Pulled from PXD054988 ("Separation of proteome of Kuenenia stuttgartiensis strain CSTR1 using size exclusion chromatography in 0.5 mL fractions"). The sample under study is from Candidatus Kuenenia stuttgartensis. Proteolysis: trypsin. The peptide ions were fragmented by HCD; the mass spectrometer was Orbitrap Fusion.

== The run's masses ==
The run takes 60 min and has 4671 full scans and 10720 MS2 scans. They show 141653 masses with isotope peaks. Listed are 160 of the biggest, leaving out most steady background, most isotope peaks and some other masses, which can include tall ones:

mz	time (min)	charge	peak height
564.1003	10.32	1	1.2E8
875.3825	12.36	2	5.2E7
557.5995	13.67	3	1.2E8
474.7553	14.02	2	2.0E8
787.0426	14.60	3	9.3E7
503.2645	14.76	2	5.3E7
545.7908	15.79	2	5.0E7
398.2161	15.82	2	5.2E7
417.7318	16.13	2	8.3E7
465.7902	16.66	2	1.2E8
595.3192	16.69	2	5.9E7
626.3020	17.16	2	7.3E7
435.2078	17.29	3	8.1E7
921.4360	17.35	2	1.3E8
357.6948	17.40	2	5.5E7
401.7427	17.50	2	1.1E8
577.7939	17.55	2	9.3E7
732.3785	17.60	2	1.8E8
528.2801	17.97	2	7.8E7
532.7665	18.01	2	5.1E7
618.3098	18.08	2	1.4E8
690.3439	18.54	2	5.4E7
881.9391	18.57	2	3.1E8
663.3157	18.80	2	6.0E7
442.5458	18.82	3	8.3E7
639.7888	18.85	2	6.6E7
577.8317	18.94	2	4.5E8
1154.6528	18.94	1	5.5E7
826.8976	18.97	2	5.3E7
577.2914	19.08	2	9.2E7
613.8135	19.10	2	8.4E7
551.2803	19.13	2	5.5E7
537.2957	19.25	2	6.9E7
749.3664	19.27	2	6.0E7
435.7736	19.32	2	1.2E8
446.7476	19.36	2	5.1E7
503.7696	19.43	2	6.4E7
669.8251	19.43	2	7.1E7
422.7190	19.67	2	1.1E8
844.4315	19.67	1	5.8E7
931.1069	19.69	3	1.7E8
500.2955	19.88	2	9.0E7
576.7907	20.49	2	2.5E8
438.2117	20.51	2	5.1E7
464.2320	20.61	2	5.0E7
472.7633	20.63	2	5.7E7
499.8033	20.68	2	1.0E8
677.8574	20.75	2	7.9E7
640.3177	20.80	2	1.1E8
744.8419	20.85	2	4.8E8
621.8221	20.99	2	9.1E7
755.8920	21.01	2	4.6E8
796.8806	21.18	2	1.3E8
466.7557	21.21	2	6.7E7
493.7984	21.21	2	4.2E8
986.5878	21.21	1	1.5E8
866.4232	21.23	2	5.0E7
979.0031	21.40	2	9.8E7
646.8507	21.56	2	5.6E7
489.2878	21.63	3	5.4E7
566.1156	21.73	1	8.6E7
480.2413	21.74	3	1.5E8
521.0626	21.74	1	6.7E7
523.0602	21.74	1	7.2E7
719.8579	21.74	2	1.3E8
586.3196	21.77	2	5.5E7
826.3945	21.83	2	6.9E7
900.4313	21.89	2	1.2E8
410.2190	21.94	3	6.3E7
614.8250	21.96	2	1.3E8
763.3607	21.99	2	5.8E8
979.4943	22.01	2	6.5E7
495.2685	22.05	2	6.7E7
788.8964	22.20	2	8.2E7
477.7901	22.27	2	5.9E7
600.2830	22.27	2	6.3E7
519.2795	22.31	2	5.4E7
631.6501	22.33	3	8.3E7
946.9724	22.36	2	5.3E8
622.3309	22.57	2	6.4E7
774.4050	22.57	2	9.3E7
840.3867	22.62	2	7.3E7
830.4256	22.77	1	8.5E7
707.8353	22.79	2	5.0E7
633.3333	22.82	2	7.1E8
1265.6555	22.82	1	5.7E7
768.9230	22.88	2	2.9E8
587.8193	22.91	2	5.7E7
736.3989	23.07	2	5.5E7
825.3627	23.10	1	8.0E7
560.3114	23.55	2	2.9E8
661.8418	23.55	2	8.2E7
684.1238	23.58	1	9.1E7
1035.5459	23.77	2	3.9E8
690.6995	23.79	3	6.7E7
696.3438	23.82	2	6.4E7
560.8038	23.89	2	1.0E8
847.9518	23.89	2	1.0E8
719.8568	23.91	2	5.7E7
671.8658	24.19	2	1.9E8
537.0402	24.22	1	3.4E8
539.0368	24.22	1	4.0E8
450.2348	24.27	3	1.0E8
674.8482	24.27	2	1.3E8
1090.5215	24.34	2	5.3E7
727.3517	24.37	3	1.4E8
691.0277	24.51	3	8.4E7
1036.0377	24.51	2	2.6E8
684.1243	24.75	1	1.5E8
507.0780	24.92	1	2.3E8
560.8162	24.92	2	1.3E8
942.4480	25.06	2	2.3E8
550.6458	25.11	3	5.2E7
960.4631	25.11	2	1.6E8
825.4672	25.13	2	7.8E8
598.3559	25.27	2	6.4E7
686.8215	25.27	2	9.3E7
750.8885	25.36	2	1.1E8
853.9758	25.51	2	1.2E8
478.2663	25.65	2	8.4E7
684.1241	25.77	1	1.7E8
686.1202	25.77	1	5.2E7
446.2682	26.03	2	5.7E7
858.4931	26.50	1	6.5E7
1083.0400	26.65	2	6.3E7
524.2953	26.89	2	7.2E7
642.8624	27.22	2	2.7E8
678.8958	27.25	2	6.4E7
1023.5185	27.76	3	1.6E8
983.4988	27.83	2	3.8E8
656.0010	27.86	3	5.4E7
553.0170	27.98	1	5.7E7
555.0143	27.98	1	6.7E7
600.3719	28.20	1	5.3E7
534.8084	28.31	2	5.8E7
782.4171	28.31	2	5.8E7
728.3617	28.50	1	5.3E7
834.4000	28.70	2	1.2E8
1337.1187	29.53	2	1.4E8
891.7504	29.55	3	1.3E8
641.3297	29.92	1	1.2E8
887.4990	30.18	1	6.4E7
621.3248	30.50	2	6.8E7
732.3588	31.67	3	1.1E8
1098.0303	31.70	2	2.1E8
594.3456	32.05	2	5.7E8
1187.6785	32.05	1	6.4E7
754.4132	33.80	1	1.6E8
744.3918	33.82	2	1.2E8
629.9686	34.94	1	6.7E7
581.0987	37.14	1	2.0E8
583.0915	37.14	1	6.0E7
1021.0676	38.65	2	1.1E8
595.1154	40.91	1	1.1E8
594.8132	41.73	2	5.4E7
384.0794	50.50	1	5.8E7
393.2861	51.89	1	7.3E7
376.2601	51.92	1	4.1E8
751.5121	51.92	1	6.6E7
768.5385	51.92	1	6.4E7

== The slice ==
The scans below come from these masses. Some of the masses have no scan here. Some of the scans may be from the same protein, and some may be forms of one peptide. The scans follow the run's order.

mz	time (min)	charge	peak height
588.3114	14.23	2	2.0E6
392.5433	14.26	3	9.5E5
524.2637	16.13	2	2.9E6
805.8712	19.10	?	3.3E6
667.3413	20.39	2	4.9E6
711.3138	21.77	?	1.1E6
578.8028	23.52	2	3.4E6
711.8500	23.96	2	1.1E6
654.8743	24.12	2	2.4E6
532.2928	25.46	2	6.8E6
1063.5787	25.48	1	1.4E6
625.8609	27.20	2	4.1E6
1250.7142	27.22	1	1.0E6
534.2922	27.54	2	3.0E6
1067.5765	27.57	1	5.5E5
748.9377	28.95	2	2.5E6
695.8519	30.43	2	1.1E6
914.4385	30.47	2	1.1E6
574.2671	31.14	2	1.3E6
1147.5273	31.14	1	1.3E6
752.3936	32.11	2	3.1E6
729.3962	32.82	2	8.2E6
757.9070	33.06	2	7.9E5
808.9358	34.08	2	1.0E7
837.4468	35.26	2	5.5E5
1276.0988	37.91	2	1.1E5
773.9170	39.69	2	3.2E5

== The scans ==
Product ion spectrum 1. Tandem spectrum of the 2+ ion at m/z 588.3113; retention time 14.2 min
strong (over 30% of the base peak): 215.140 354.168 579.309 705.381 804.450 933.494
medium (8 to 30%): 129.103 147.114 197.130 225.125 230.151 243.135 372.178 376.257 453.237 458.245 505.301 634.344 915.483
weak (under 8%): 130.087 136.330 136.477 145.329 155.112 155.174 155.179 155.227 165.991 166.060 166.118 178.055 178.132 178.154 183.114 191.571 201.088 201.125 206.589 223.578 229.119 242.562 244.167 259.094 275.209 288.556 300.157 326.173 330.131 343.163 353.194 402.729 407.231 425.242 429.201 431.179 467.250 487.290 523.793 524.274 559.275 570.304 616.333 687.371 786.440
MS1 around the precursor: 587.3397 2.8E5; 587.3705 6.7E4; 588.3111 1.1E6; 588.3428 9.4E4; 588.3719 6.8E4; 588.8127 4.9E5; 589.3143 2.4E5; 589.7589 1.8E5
First choice: ELEVAEETKK - 99%
Source protein: Protein HflC (hflC, A0A6G7GXE7, Kuenenia stuttgartiensis)
Annotated peaks: 147.114 -> y1, 275.209 -> y2, 376.257 -> y3, 505.301 -> y4, 634.344 -> y5, 705.381 -> y6, 353.194 -> y6++, 804.450 -> y7, 402.729 -> y7++, 933.494 -> y8, 467.250 -> y8++, 523.793 -> y9++, 243.135 -> b2, 372.178 -> b3, 129.103 -> y1-H2O, 130.087 -> y1-NH3, 487.290 -> y4-H2O, 616.333 -> y5-H2O, 687.371 -> y6-H2O, 786.440 -> y7-H2O, 915.483 -> y8-H2O, 458.245 -> y8-H2O++, 225.125 -> b2-H2O, 354.168 -> b3-H2O, 453.237 -> b4-H2O, 524.274 -> b5-H2O, 215.140 -> a2, 579.309 -> p-H2O++, 201.088 -> int AE, 201.125 -> int EV-CO, 229.119 -> int EV, 230.151 -> int TK, 259.094 -> int EE, 300.157 -> int EVA, 330.131 -> int AEE, 429.201 -> int EVAE, 431.179 -> int AEET

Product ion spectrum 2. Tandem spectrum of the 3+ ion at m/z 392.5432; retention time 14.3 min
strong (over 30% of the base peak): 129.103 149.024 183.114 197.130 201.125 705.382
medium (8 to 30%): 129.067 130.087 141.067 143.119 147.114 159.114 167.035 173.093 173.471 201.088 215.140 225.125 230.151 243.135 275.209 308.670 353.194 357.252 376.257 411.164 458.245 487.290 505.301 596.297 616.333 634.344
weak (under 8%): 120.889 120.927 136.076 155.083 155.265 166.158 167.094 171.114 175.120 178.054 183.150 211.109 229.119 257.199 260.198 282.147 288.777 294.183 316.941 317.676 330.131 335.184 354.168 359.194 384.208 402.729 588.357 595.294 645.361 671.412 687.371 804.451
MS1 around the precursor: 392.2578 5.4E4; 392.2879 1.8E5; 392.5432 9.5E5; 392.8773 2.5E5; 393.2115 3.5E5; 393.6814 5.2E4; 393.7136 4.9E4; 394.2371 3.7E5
Same neutral mass as scan 1, in a different charge state and at about the same time. Recurring here: that scan's y2, y3, y4, y5, y6, y6++, y7 and y7++.
First choice: ELEVAEETKK - 99%
Source protein: Protein HflC (hflC, A0A6G7GXE7, Kuenenia stuttgartiensis)
Annotated peaks: 147.114 -> y1, 275.209 -> y2, 376.257 -> y3, 505.301 -> y4, 634.344 -> y5, 317.676 -> y5++, 705.382 -> y6, 353.194 -> y6++, 804.451 -> y7, 402.729 -> y7++, 243.135 -> b2, 129.103 -> y1-H2O, 130.087 -> y1-NH3, 257.199 -> y2-H2O, 487.290 -> y4-H2O, 616.333 -> y5-H2O, 308.670 -> y5-H2O++, 687.371 -> y6-H2O, 458.245 -> y8-H2O++, 225.125 -> b2-H2O, 354.168 -> b3-H2O, 215.140 -> a2, 330.131 -> int AEE, 359.194 -> int ETK

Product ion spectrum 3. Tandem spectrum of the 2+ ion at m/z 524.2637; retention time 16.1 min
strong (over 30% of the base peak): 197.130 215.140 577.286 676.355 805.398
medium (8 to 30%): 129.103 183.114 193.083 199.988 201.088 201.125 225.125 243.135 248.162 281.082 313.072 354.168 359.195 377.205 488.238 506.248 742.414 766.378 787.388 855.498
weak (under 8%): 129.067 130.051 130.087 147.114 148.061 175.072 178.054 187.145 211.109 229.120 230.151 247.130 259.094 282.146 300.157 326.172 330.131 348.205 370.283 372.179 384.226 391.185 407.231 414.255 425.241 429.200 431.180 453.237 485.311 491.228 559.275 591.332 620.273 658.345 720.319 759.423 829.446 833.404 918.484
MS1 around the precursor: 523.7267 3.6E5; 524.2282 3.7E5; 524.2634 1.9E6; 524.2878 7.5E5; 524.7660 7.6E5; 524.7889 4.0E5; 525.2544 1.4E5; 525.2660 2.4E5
Against scan 2, this peptide measures about 128.09 Da lighter. Shared peaks include that scan's b2 and y1. Moved by the same mass: that scan's y3 to 248.162 (y2 here), y4 to 377.205 (y3 here), y5 to 506.248 (y4 here), y6 to 577.286 (y5 here), y7 to 676.355 (y6 here).
First choice: ELEVAEETK - 99%
Source protein: Protein HflC (hflC, A0A6G7GXE7, Kuenenia stuttgartiensis)
Annotated peaks: 147.114 -> y1, 248.162 -> y2, 377.205 -> y3, 506.248 -> y4, 577.286 -> y5, 676.355 -> y6, 805.398 -> y7, 918.484 -> y8, 243.135 -> b2, 372.179 -> b3, 129.103 -> y1-H2O, 130.087 -> y1-NH3, 230.151 -> y2-H2O, 359.195 -> y3-H2O, 488.238 -> y4-H2O, 559.275 -> y5-H2O, 658.345 -> y6-H2O, 787.388 -> y7-H2O, 225.125 -> b2-H2O, 354.168 -> b3-H2O, 453.237 -> b4-H2O, 215.140 -> a2, 201.088 -> int AE, 201.125 -> int EV-CO, 211.109 -> int EV-H2O, 229.120 -> int EV, 259.094 -> int EE, 282.146 -> int EVA-H2O, 300.157 -> int EVA, 330.131 -> int AEE, 429.200 -> int EVAE, 431.180 -> int AEET

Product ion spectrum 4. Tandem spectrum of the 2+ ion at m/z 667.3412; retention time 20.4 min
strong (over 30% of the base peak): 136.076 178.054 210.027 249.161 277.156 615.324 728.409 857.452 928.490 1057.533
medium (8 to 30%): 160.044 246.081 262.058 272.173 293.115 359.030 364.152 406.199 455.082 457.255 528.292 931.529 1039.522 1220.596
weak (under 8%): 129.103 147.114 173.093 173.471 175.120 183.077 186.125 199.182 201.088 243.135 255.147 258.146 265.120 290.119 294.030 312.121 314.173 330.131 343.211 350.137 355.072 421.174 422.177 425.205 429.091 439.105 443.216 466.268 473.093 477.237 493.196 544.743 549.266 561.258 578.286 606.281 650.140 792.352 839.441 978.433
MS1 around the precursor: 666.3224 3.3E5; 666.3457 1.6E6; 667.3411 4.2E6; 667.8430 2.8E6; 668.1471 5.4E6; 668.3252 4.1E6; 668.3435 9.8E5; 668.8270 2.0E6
First choice: LYEAELSANAPR - 99%
Source protein: Hydrazine synthase subunit alpha (kuste2861, Q1Q0T2, Kuenenia stuttgartiensis)
Annotated peaks: 175.120 -> y1, 272.173 -> y2, 343.211 -> y3, 457.255 -> y4, 528.292 -> y5, 615.324 -> y6, 728.409 -> y7, 857.452 -> y8, 928.490 -> y9, 1057.533 -> y10, 1220.596 -> y11, 277.156 -> b2, 406.199 -> b3, 477.237 -> b4, 606.281 -> b5, 255.147 -> y2-NH3, 839.441 -> y8-H2O, 1039.522 -> y10-H2O, 249.161 -> a2, 578.286 -> a5, 173.093 -> int EA-CO, 183.077 -> int EA-H2O, 201.088 -> int EA, 243.135 -> int EL, 265.120 -> int YE-CO, 293.115 -> int YE, 312.121 -> int EAE-H2O, 314.173 -> int AEL, 330.131 -> int EAE, 364.152 -> int YEA, 443.216 -> int EAEL, 493.196 -> int YEAE, 136.076 -> immonium Y

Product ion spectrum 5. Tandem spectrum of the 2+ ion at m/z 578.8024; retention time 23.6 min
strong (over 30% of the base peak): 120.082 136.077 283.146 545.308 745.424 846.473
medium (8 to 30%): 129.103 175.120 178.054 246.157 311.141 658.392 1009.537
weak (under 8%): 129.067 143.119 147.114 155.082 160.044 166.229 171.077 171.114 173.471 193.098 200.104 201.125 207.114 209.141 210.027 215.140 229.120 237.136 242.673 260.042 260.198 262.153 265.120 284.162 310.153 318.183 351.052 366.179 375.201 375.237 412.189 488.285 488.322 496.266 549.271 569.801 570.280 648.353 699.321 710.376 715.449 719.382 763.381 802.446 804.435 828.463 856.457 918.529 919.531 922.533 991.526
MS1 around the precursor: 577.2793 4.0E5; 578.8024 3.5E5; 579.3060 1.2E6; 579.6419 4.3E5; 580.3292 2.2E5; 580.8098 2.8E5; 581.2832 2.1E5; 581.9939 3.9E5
First choice: FYTSLGIEAR - 99%
Source protein: Protein HflC (hflC, A0A6G7GXE7, Kuenenia stuttgartiensis)
Annotated peaks: 175.120 -> y1, 246.157 -> y2, 375.201 -> y3, 488.285 -> y4, 545.308 -> y5, 658.392 -> y6, 745.424 -> y7, 846.473 -> y8, 1009.537 -> y9, 311.141 -> b2, 412.189 -> b3, 828.463 -> y8-H2O, 991.526 -> y9-H2O, 496.266 -> y9-H2O++, 283.146 -> a2, 569.801 -> p-H2O++, 143.119 -> int LG-CO, 171.114 -> int LG, 201.125 -> int SL, 265.120 -> int YT, 120.082 -> immonium F, 136.077 -> immonium Y

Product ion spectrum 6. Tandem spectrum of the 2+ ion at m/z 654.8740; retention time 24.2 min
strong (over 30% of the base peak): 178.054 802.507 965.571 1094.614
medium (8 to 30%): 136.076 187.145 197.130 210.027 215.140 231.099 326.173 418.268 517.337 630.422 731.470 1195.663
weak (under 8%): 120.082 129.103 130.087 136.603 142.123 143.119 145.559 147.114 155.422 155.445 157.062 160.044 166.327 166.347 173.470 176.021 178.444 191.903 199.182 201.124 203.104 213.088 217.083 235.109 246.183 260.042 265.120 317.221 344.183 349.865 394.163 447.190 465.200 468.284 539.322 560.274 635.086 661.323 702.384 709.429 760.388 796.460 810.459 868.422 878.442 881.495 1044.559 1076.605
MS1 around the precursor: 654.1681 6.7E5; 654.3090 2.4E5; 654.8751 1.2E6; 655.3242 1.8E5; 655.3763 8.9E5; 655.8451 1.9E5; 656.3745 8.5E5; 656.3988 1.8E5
First choice: ITEYATIVTAVK - 99%
Source protein: Sec-independent protein translocase protein TatC (tatC, Q1PUY3, Kuenenia stuttgartiensis)
Annotated peaks: 147.114 -> y1, 246.183 -> y2, 317.221 -> y3, 418.268 -> y4, 517.337 -> y5, 630.422 -> y6, 731.470 -> y7, 802.507 -> y8, 965.571 -> y9, 1094.614 -> y10, 1195.663 -> y11, 215.140 -> b2, 344.183 -> b3, 129.103 -> y1-H2O, 130.087 -> y1-NH3, 1076.605 -> y10-H2O, 197.130 -> b2-H2O, 326.173 -> b3-H2O, 560.274 -> b5-H2O, 661.323 -> b6-H2O, 187.145 -> a2, 201.124 -> int VT, 203.104 -> int TE-CO, 213.088 -> int TE-H2O, 231.099 -> int TE, 235.109 -> int YA, 394.163 -> int TEY, 465.200 -> int TEYA, 136.076 -> immonium Y

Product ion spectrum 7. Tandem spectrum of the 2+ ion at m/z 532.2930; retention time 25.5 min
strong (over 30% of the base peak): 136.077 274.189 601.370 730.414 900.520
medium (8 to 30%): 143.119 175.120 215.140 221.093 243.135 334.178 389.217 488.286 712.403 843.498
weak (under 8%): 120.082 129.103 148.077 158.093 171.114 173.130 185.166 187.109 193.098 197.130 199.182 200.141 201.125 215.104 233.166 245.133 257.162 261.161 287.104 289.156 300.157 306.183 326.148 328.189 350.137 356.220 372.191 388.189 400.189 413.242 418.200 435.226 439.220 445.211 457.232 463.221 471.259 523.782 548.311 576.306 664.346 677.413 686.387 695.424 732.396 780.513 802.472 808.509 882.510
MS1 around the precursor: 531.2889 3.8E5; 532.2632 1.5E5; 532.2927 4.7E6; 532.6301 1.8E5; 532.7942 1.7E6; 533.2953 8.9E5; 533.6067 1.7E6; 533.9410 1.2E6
First choice: YGIELVDVR - 99%
Source protein: Protein HflC (hflC, A0A6G7GXE7, Kuenenia stuttgartiensis)
Annotated peaks: 175.120 -> y1, 274.189 -> y2, 389.217 -> y3, 488.286 -> y4, 601.370 -> y5, 730.414 -> y6, 843.498 -> y7, 900.520 -> y8, 221.093 -> b2, 334.178 -> b3, 463.221 -> b4, 576.306 -> b5, 158.093 -> y1-NH3, 257.162 -> y2-NH3, 372.191 -> y3-NH3, 471.259 -> y4-NH3, 712.403 -> y6-H2O, 882.510 -> y8-H2O, 445.211 -> b4-H2O, 193.098 -> a2, 306.183 -> a3, 435.226 -> a4, 548.311 -> a5, 523.782 -> p-NH3++, 143.119 -> int GI-CO, 171.114 -> int GI, 187.109 -> int VD-CO, 215.104 -> int VD, 215.140 -> int IE-CO, 243.135 -> int IE, 300.157 -> int GIE, 328.189 -> int LVD, 356.220 -> int IEL, 413.242 -> int GIEL, 457.232 -> int ELVD, 136.077 -> immonium Y

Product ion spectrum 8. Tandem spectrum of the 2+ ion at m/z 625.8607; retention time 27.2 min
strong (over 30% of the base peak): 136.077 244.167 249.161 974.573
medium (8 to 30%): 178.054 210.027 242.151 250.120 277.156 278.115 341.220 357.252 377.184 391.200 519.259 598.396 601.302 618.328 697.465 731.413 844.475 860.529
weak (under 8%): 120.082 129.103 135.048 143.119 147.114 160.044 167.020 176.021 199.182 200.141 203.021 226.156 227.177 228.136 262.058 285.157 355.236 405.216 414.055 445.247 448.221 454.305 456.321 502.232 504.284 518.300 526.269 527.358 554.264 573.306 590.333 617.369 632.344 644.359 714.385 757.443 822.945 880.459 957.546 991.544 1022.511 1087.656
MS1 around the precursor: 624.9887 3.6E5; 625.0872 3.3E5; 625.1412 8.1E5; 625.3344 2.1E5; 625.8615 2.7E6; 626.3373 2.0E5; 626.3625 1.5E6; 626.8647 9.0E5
First choice: YINYVAAVIPK - 99%
Source protein: Protein HflC (hflC, A0A6G7GXE7, Kuenenia stuttgartiensis)
Annotated peaks: 147.114 -> y1, 244.167 -> y2, 357.252 -> y3, 456.321 -> y4, 527.358 -> y5, 598.396 -> y6, 697.465 -> y7, 860.529 -> y8, 974.573 -> y9, 1087.656 -> y10, 277.156 -> b2, 391.200 -> b3, 554.264 -> b4, 129.103 -> y1-H2O, 226.156 -> y2-H2O, 957.546 -> y9-NH3, 249.161 -> a2, 526.269 -> a4, 200.141 -> int IN-CO, 228.136 -> int IN, 242.151 -> int VAA, 250.120 -> int NY-CO, 278.115 -> int NY, 341.220 -> int VAAV, 355.236 -> int AAVI, 377.184 -> int NYV, 405.216 -> int YVAA, 448.221 -> int NYVA, 136.077 -> immonium Y

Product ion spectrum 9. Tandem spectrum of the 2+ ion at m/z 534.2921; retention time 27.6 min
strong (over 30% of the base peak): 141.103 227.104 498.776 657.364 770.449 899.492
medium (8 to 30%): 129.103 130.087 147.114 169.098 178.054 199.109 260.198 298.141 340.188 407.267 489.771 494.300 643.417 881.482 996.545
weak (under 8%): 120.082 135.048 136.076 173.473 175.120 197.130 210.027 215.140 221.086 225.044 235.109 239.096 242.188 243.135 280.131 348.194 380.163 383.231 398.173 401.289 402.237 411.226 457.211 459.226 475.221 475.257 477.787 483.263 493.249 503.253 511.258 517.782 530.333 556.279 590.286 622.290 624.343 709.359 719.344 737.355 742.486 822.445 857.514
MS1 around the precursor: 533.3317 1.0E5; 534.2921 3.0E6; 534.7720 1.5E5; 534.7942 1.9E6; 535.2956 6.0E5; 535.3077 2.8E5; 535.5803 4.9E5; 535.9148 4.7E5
First choice: APELYSFLK - 99%
Source protein: Protein HflC (hflC, A0A6G7GXE7, Kuenenia stuttgartiensis)
Annotated peaks: 147.114 -> y1, 260.198 -> y2, 407.267 -> y3, 494.300 -> y4, 657.364 -> y5, 770.449 -> y6, 899.492 -> y7, 996.545 -> y8, 498.776 -> y8++, 169.098 -> b2, 298.141 -> b3, 411.226 -> b4, 129.103 -> y1-H2O, 130.087 -> y1-NH3, 242.188 -> y2-H2O, 881.482 -> y7-H2O, 489.771 -> y8-H2O++, 280.131 -> b3-H2O, 556.279 -> b5-H2O, 141.103 -> a2, 383.231 -> a4, 199.109 -> int PE-CO, 215.140 -> int EL-CO, 227.104 -> int PE, 235.109 -> int SF, 243.135 -> int EL, 340.188 -> int PEL, 348.194 -> int SFL, 380.163 -> int YSF-H2O, 398.173 -> int YSF, 503.253 -> int PELY, 511.258 -> int LYSF, 590.286 -> int PELYS, 737.355 -> int PELYSF, 120.082 -> immonium F, 136.076 -> immonium Y
Further peaks fit a co-eluting peptide: NPDVLELIR (2+, m/z 534.81): 175.120 -> y1, 401.289 -> y3, 530.333 -> y4, 643.417 -> y5, 742.486 -> y6, 857.514 -> y7

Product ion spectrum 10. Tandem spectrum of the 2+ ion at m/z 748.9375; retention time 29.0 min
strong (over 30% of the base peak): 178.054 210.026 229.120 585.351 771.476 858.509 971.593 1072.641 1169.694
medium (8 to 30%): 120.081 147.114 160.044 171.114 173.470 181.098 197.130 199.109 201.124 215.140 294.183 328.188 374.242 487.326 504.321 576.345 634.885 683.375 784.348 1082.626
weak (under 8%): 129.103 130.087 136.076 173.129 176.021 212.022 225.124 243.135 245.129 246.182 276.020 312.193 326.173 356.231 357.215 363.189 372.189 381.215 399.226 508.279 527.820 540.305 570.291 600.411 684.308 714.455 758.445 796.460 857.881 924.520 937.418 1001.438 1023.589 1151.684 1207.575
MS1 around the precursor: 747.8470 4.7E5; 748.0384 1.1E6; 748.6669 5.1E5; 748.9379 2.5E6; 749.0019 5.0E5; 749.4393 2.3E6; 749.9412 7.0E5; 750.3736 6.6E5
First choice: IDVPTLSGNIIQVK - 50%; LDVPTLSGNIIQVK - 50%
Source protein: Chaperone protein DnaJ (dnaJ, Q1PY59, Kuenenia stuttgartiensis)
Annotated peaks for the leading candidate: 147.114 -> y1, 246.182 -> y2, 374.242 -> y3, 487.326 -> y4, 600.411 -> y5, 714.455 -> y6, 771.476 -> y7, 858.509 -> y8, 971.593 -> y9, 1072.641 -> y10, 1169.694 -> y11, 585.351 -> y11++, 634.885 -> y12++, 229.120 -> b2, 328.188 -> b3, 129.103 -> y1-H2O, 130.087 -> y1-NH3, 356.231 -> y3-H2O, 357.215 -> y3-NH3, 527.820 -> y10-H2O++, 1151.684 -> y11-H2O, 576.345 -> y11-H2O++, 508.279 -> b5-H2O, 201.124 -> a2, 171.114 -> int PT-CO, 181.098 -> int PT-H2O, 197.130 -> int VP, 199.109 -> int PT, 215.140 -> int TL, 294.183 -> int PTL-H2O, 312.193 -> int PTL, 372.189 -> int LSGN, 399.226 -> int PTLS, 570.291 -> int PTLSGN

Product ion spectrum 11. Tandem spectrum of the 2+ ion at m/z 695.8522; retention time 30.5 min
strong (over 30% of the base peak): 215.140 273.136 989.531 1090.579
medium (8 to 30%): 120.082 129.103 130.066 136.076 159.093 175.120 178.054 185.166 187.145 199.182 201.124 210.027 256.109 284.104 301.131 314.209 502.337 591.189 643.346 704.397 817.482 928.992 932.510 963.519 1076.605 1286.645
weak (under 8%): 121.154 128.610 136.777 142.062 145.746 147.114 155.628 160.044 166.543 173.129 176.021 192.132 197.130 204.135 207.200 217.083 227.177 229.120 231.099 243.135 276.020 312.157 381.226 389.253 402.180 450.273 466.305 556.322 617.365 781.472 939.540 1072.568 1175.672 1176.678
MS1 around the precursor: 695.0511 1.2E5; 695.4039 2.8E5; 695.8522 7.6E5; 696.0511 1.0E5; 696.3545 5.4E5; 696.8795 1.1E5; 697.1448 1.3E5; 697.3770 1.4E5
First choice: NWTGDISDILTR - 99%
Source protein: Protein HflC (hflC, A0A6G7GXE7, Kuenenia stuttgartiensis)
Annotated peaks: 175.120 -> y1, 389.253 -> y3, 502.337 -> y4, 617.365 -> y5, 704.397 -> y6, 817.482 -> y7, 932.510 -> y8, 989.531 -> y9, 1090.579 -> y10, 301.131 -> b2, 402.180 -> b3, 1072.568 -> y10-H2O, 284.104 -> b2-NH3, 273.136 -> a2, 173.129 -> int IS-CO, 187.145 -> int LT-CO, 197.130 -> int LT-H2O, 199.182 -> int IL-CO, 201.124 -> int IS, 215.140 -> int LT, 227.177 -> int IL, 229.120 -> int DI, 159.093 -> immonium W

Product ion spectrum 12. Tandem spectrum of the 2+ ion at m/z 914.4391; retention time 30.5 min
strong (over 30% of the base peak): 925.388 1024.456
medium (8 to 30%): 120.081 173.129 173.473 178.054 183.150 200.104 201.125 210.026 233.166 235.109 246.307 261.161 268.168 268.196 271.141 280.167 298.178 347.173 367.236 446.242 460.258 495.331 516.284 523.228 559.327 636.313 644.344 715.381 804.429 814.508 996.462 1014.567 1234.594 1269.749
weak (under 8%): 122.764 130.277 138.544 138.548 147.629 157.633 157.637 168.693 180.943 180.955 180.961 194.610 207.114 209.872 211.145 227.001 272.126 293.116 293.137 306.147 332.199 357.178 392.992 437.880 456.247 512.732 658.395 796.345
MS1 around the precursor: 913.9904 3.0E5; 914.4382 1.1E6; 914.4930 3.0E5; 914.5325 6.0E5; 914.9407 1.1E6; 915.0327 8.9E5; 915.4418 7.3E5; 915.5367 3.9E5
First choice: HGNDVLC[+57.0215]EVPISFAQAA - 90%
Source protein: Chaperone protein DnaJ (dnaJ, Q1PY59, Kuenenia stuttgartiensis)
Annotated peaks: 804.429 -> y8, 523.228 -> b5, 636.313 -> b6, 796.345 -> b7, 925.388 -> b8, 1024.456 -> b9, 512.732 -> b9++, 1234.594 -> b11, 271.141 -> y3-H2O, 272.126 -> y3-NH3, 996.462 -> a9, 280.167 -> int PIS-H2O, 298.178 -> int PIS, 306.147 -> int SFA, 347.173 -> int FAQ, 516.284 -> int PISFA, 644.344 -> int PISFAQ, 120.081 -> immonium F

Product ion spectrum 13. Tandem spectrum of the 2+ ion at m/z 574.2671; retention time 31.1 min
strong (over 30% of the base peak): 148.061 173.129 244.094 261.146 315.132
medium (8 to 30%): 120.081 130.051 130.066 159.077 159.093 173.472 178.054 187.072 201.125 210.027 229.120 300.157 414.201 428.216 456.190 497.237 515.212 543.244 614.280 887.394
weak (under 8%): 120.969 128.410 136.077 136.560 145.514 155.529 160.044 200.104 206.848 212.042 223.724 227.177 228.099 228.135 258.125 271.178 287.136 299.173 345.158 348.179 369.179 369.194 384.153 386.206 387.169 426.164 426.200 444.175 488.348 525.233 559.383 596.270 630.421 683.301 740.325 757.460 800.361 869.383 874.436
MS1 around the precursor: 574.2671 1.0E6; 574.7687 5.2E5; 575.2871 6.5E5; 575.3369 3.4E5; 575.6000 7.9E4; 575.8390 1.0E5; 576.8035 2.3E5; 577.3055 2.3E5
First choice: DAGAVEAWSLE - 99%
Source protein: Protein HflC (hflC, A0A6G7GXE7, Kuenenia stuttgartiensis)
Annotated peaks: 148.061 -> y1, 261.146 -> y2, 348.179 -> y3, 187.072 -> b2, 244.094 -> b3, 315.132 -> b4, 414.201 -> b5, 543.244 -> b6, 614.280 -> b7, 800.361 -> b8, 887.394 -> b9, 130.051 -> y1-H2O, 525.233 -> b6-H2O, 596.270 -> b7-H2O, 869.383 -> b9-H2O, 159.077 -> a2, 287.136 -> a4, 386.206 -> a5, 173.129 -> int SL-CO, 200.104 -> int AGA, 201.125 -> int SL, 228.135 -> int GAV, 229.120 -> int VE, 258.125 -> int AW, 299.173 -> int AGAV, 300.157 -> int AVE, 345.158 -> int AWS, 387.169 -> int EAW, 159.093 -> immonium W

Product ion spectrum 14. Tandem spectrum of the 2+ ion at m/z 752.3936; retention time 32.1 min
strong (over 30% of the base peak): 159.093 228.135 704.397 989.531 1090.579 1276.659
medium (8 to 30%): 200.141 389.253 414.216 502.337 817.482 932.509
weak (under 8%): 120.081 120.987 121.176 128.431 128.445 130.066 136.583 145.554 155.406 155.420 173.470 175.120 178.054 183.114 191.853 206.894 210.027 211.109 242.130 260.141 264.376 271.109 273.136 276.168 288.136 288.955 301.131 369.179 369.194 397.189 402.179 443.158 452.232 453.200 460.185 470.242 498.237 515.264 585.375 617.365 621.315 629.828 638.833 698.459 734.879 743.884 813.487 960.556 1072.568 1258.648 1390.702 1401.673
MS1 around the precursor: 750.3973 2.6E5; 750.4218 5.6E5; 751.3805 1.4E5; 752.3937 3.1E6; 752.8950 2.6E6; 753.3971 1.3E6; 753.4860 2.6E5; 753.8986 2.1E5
Relative to scan 11, the neutral mass is about 113.08 Da heavier. Shared peaks include that scan's y3, y4, y5, y6, y7, y8, y9 and y10. Moved by the same mass: that scan's b2 to 414.216 (b3 here), b3 to 515.264 (b4 here).
First choice: LNWTGDISDILTR - 99%
Source protein: Protein HflC (hflC, A0A6G7GXE7, Kuenenia stuttgartiensis)
Annotated peaks: 175.120 -> y1, 276.168 -> y2, 389.253 -> y3, 502.337 -> y4, 617.365 -> y5, 704.397 -> y6, 817.482 -> y7, 932.509 -> y8, 989.531 -> y9, 1090.579 -> y10, 1276.659 -> y11, 638.833 -> y11++, 1390.702 -> y12, 228.135 -> b2, 414.216 -> b3, 515.264 -> b4, 1072.568 -> y10-H2O, 1258.648 -> y11-H2O, 629.828 -> y11-H2O++, 211.109 -> b2-NH3, 397.189 -> b3-NH3, 498.237 -> b4-NH3, 200.141 -> a2, 743.884 -> p-NH3++, 260.141 -> int WT-CO, 273.136 -> int NW-CO, 288.136 -> int WT, 301.131 -> int NW, 402.179 -> int NWT, 460.185 -> int WTGD, 159.093 -> immonium W

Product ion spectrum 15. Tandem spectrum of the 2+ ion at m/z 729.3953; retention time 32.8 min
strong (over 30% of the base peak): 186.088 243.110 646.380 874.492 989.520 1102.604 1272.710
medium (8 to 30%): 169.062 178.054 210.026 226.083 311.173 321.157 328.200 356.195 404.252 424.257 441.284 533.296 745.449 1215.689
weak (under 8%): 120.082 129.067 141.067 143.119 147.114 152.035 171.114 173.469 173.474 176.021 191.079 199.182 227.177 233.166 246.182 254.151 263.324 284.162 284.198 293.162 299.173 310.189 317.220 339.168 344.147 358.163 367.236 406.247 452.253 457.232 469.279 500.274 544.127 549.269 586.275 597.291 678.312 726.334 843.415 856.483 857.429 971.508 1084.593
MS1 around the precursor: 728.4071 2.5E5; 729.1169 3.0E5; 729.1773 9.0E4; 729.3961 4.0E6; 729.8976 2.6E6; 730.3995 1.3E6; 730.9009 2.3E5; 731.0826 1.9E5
First choice: GQGLLDEVIESAVK - 99%
Source protein: Protein HflC (hflC, A0A6G7GXE7, Kuenenia stuttgartiensis)
Annotated peaks: 147.114 -> y1, 246.182 -> y2, 317.220 -> y3, 404.252 -> y4, 533.296 -> y5, 646.380 -> y6, 745.449 -> y7, 874.492 -> y8, 989.520 -> y9, 1102.604 -> y10, 1215.689 -> y11, 1272.710 -> y12, 186.088 -> b2, 243.110 -> b3, 356.195 -> b4, 469.279 -> b5, 856.483 -> y8-H2O, 971.508 -> y9-H2O, 1084.593 -> y10-H2O, 169.062 -> b2-NH3, 226.083 -> b3-NH3, 339.168 -> b4-NH3, 452.253 -> b5-NH3, 328.200 -> a4, 441.284 -> a5, 143.119 -> int GL-CO, 171.114 -> int GL, 199.182 -> int LL-CO, 227.177 -> int LL, 284.198 -> int GLL, 299.173 -> int QGL, 344.147 -> int DEV, 358.163 -> int LDE, 457.232 -> int LDEV

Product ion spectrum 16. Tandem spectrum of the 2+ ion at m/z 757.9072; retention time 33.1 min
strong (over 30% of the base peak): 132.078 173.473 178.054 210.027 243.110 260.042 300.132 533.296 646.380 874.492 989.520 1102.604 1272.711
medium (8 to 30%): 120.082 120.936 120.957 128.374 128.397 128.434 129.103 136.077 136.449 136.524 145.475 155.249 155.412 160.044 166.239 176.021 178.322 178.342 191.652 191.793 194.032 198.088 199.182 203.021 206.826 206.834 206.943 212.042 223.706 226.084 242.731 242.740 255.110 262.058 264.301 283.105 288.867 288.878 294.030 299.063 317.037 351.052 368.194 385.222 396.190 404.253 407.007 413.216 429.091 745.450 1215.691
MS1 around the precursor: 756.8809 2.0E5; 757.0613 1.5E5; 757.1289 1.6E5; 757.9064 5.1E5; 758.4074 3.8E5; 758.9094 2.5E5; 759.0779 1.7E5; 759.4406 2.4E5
First choice: [+57.0215]-GQGLLDEVIESAVK - 45%
Source protein: Protein HflC (hflC, A0A6G7GXE7, Kuenenia stuttgartiensis), if the peptide is right
Annotated peaks: 404.253 -> y4, 533.296 -> y5, 646.380 -> y6, 745.450 -> y7, 874.492 -> y8, 989.520 -> y9, 1102.604 -> y10, 1215.691 -> y11, 1272.711 -> y12, 243.110 -> b2, 300.132 -> b3, 413.216 -> b4, 129.103 -> y1-H2O, 226.084 -> b2-NH3, 283.105 -> b3-NH3, 396.190 -> b4-NH3, 385.222 -> a4

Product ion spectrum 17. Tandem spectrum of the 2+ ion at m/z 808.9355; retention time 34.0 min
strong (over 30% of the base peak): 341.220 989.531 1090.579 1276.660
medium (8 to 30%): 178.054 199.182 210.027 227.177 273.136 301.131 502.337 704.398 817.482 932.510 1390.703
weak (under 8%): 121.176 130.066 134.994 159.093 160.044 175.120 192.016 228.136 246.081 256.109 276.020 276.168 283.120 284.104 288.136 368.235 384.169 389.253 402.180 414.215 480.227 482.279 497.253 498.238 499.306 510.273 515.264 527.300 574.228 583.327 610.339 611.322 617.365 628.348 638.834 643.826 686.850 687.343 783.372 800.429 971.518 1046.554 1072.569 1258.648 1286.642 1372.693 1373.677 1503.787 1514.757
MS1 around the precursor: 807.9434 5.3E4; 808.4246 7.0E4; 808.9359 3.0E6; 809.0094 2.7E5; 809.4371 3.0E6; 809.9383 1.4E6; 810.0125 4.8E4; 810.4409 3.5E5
Compared with scan 14, this peptide measures about 113.08 Da heavier. Shared peaks include scan 14's y6, y7, y8, y9, y10, y11, y11++ and y12. Moved by the same mass: scan 14's b2 to 341.220 (b3 here), b3 to 527.300 (b4 here), b4 to 628.348 (b5 here).
First choice: ILNWTGDISDILTR - 99%
Source protein: Protein HflC (hflC, A0A6G7GXE7, Kuenenia stuttgartiensis)
Annotated peaks: 175.120 -> y1, 276.168 -> y2, 389.253 -> y3, 502.337 -> y4, 617.365 -> y5, 704.398 -> y6, 817.482 -> y7, 932.510 -> y8, 989.531 -> y9, 1090.579 -> y10, 1276.660 -> y11, 638.834 -> y11++, 1390.703 -> y12, 1503.787 -> y13, 227.177 -> b2, 341.220 -> b3, 527.300 -> b4, 628.348 -> b5, 971.518 -> y9-H2O, 1072.569 -> y10-H2O, 1258.648 -> y11-H2O, 1372.693 -> y12-H2O, 1373.677 -> y12-NH3, 686.850 -> y12-H2O++, 687.343 -> y12-NH3++, 510.273 -> b4-NH3, 610.339 -> b5-H2O, 611.322 -> b5-NH3, 783.372 -> b7-NH3, 199.182 -> a2, 499.306 -> a4, 800.429 -> p-NH3++, 228.136 -> int LN, 273.136 -> int NW-CO, 288.136 -> int WT, 301.131 -> int NW, 384.169 -> int NWT-H2O, 402.180 -> int NWT, 414.215 -> int LNW, 515.264 -> int LNWT, 159.093 -> immonium W

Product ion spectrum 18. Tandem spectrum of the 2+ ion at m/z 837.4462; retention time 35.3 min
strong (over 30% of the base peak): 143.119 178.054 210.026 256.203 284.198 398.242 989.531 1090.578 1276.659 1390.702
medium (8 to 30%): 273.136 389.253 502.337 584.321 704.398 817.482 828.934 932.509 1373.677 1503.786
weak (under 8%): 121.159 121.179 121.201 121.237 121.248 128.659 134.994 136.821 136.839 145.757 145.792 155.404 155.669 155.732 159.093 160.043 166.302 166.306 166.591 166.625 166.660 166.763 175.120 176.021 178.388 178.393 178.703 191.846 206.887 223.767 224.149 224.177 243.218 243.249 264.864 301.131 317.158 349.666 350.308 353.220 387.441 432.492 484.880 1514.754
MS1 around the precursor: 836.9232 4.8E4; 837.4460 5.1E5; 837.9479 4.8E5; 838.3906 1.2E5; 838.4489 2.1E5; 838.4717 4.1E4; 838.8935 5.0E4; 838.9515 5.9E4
Against scan 17, this peptide measures about 57.02 Da heavier. The peaks in common include scan 17's y6, y7, y8, y9, y10, y11, y12 and y13. Moved by the same mass: that scan's b2 to 284.198, b3 to 398.242, b4 to 584.321.
First choice: [+57.0215]-ILNWTGDISDILTR - 85%
Source protein: Protein HflC (hflC, A0A6G7GXE7, Kuenenia stuttgartiensis)
Annotated peaks: 175.120 -> y1, 389.253 -> y3, 502.337 -> y4, 704.398 -> y6, 817.482 -> y7, 932.509 -> y8, 989.531 -> y9, 1090.578 -> y10, 1276.659 -> y11, 1390.702 -> y12, 1503.786 -> y13, 284.198 -> b2, 398.242 -> b3, 584.321 -> b4, 1373.677 -> y12-NH3, 143.119 -> a1, 256.203 -> a2, 828.934 -> p-NH3++, 273.136 -> int NW-CO, 301.131 -> int NW, 159.093 -> immonium W

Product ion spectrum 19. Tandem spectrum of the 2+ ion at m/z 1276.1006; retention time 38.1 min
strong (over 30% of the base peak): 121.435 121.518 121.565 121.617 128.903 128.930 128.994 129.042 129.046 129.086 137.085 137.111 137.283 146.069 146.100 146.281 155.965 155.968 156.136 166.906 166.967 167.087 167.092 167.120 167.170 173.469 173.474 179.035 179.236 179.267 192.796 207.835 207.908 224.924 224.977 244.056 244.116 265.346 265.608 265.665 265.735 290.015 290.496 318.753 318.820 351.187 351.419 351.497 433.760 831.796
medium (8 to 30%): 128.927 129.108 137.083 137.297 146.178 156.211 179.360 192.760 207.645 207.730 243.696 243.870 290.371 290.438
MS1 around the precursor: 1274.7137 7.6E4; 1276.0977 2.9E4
First choice: unidentified

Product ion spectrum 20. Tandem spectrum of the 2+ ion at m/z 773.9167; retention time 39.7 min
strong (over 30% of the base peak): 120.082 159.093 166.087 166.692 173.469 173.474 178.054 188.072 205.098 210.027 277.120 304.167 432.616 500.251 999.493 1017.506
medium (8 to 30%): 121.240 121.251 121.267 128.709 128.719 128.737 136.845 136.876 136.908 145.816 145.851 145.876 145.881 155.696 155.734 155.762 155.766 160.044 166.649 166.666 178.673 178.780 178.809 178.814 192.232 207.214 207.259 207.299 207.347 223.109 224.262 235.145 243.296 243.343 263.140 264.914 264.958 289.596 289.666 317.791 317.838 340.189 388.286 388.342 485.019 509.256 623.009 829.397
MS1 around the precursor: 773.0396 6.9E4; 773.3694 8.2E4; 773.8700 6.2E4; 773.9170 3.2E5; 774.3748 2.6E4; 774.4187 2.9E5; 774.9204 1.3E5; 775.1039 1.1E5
First choice: YVNPSAAINSLLVW - 75%
Source protein: Hydrazine synthase subunit alpha (kuste2861, Q1Q0T2, Kuenenia stuttgartiensis), if the peptide is right
Annotated peaks: 205.098 -> y1, 304.167 -> y2, 263.140 -> b2, 1017.506 -> b10, 999.493 -> b10-H2O, 235.145 -> a2, 159.093 -> immonium W

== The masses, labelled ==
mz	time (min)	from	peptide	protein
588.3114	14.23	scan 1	ELEVAEETKK	hflC
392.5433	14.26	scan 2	ELEVAEETKK	hflC
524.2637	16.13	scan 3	ELEVAEETK	hflC
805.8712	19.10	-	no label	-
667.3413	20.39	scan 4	LYEAELSANAPR	kuste2861
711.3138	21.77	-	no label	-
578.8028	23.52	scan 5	FYTSLGIEAR	hflC
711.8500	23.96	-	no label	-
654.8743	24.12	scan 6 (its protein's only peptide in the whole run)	ITEYATIVTAVK	tatC (rests on one peptide)
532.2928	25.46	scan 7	YGIELVDVR	hflC
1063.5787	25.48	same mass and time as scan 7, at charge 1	YGIELVDVR	hflC
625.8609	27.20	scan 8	YINYVAAVIPK	hflC
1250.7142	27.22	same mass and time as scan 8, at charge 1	YINYVAAVIPK	hflC
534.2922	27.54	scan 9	APELYSFLK	hflC
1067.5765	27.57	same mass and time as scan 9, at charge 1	APELYSFLK	hflC
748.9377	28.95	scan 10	IDVPTLSGNIIQVK (I or L uncertain)	dnaJ
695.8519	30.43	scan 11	NWTGDISDILTR	hflC
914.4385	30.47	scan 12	HGNDVLC[+57.0215]EVPISFAQAA	dnaJ
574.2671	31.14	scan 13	DAGAVEAWSLE	hflC
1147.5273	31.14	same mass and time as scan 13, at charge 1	DAGAVEAWSLE	hflC
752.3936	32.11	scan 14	LNWTGDISDILTR	hflC
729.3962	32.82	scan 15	GQGLLDEVIESAVK	hflC
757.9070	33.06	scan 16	[+57.0215]-GQGLLDEVIESAVK (only a guess)	hflC, if the peptide is right
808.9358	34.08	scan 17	ILNWTGDISDILTR	hflC
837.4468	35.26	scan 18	[+57.0215]-ILNWTGDISDILTR	hflC
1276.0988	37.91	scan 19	no label	-
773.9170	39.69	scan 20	YVNPSAAINSLLVW (uncertain)	kuste2861, if the peptide is right

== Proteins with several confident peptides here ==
- Scans 1, 2, 3, 5, 7, 8, 9, 11, 13, 14, 15, 17 and 18: 11 peptides of Protein HflC (hflC, A0A6G7GXE7, Kuenenia stuttgartiensis). These scans cover residues 66-79, 100-123, 148-157, 183-191, 194-204, 272-280 and 313-323 of its 323 residues. Scan 16 may belong here too.
- Scans 10 and 12: 2 peptides of Chaperone protein DnaJ (dnaJ, Q1PY59, Kuenenia stuttgartiensis). These scans cover residues 263-279 and 284-297 of its 372 residues.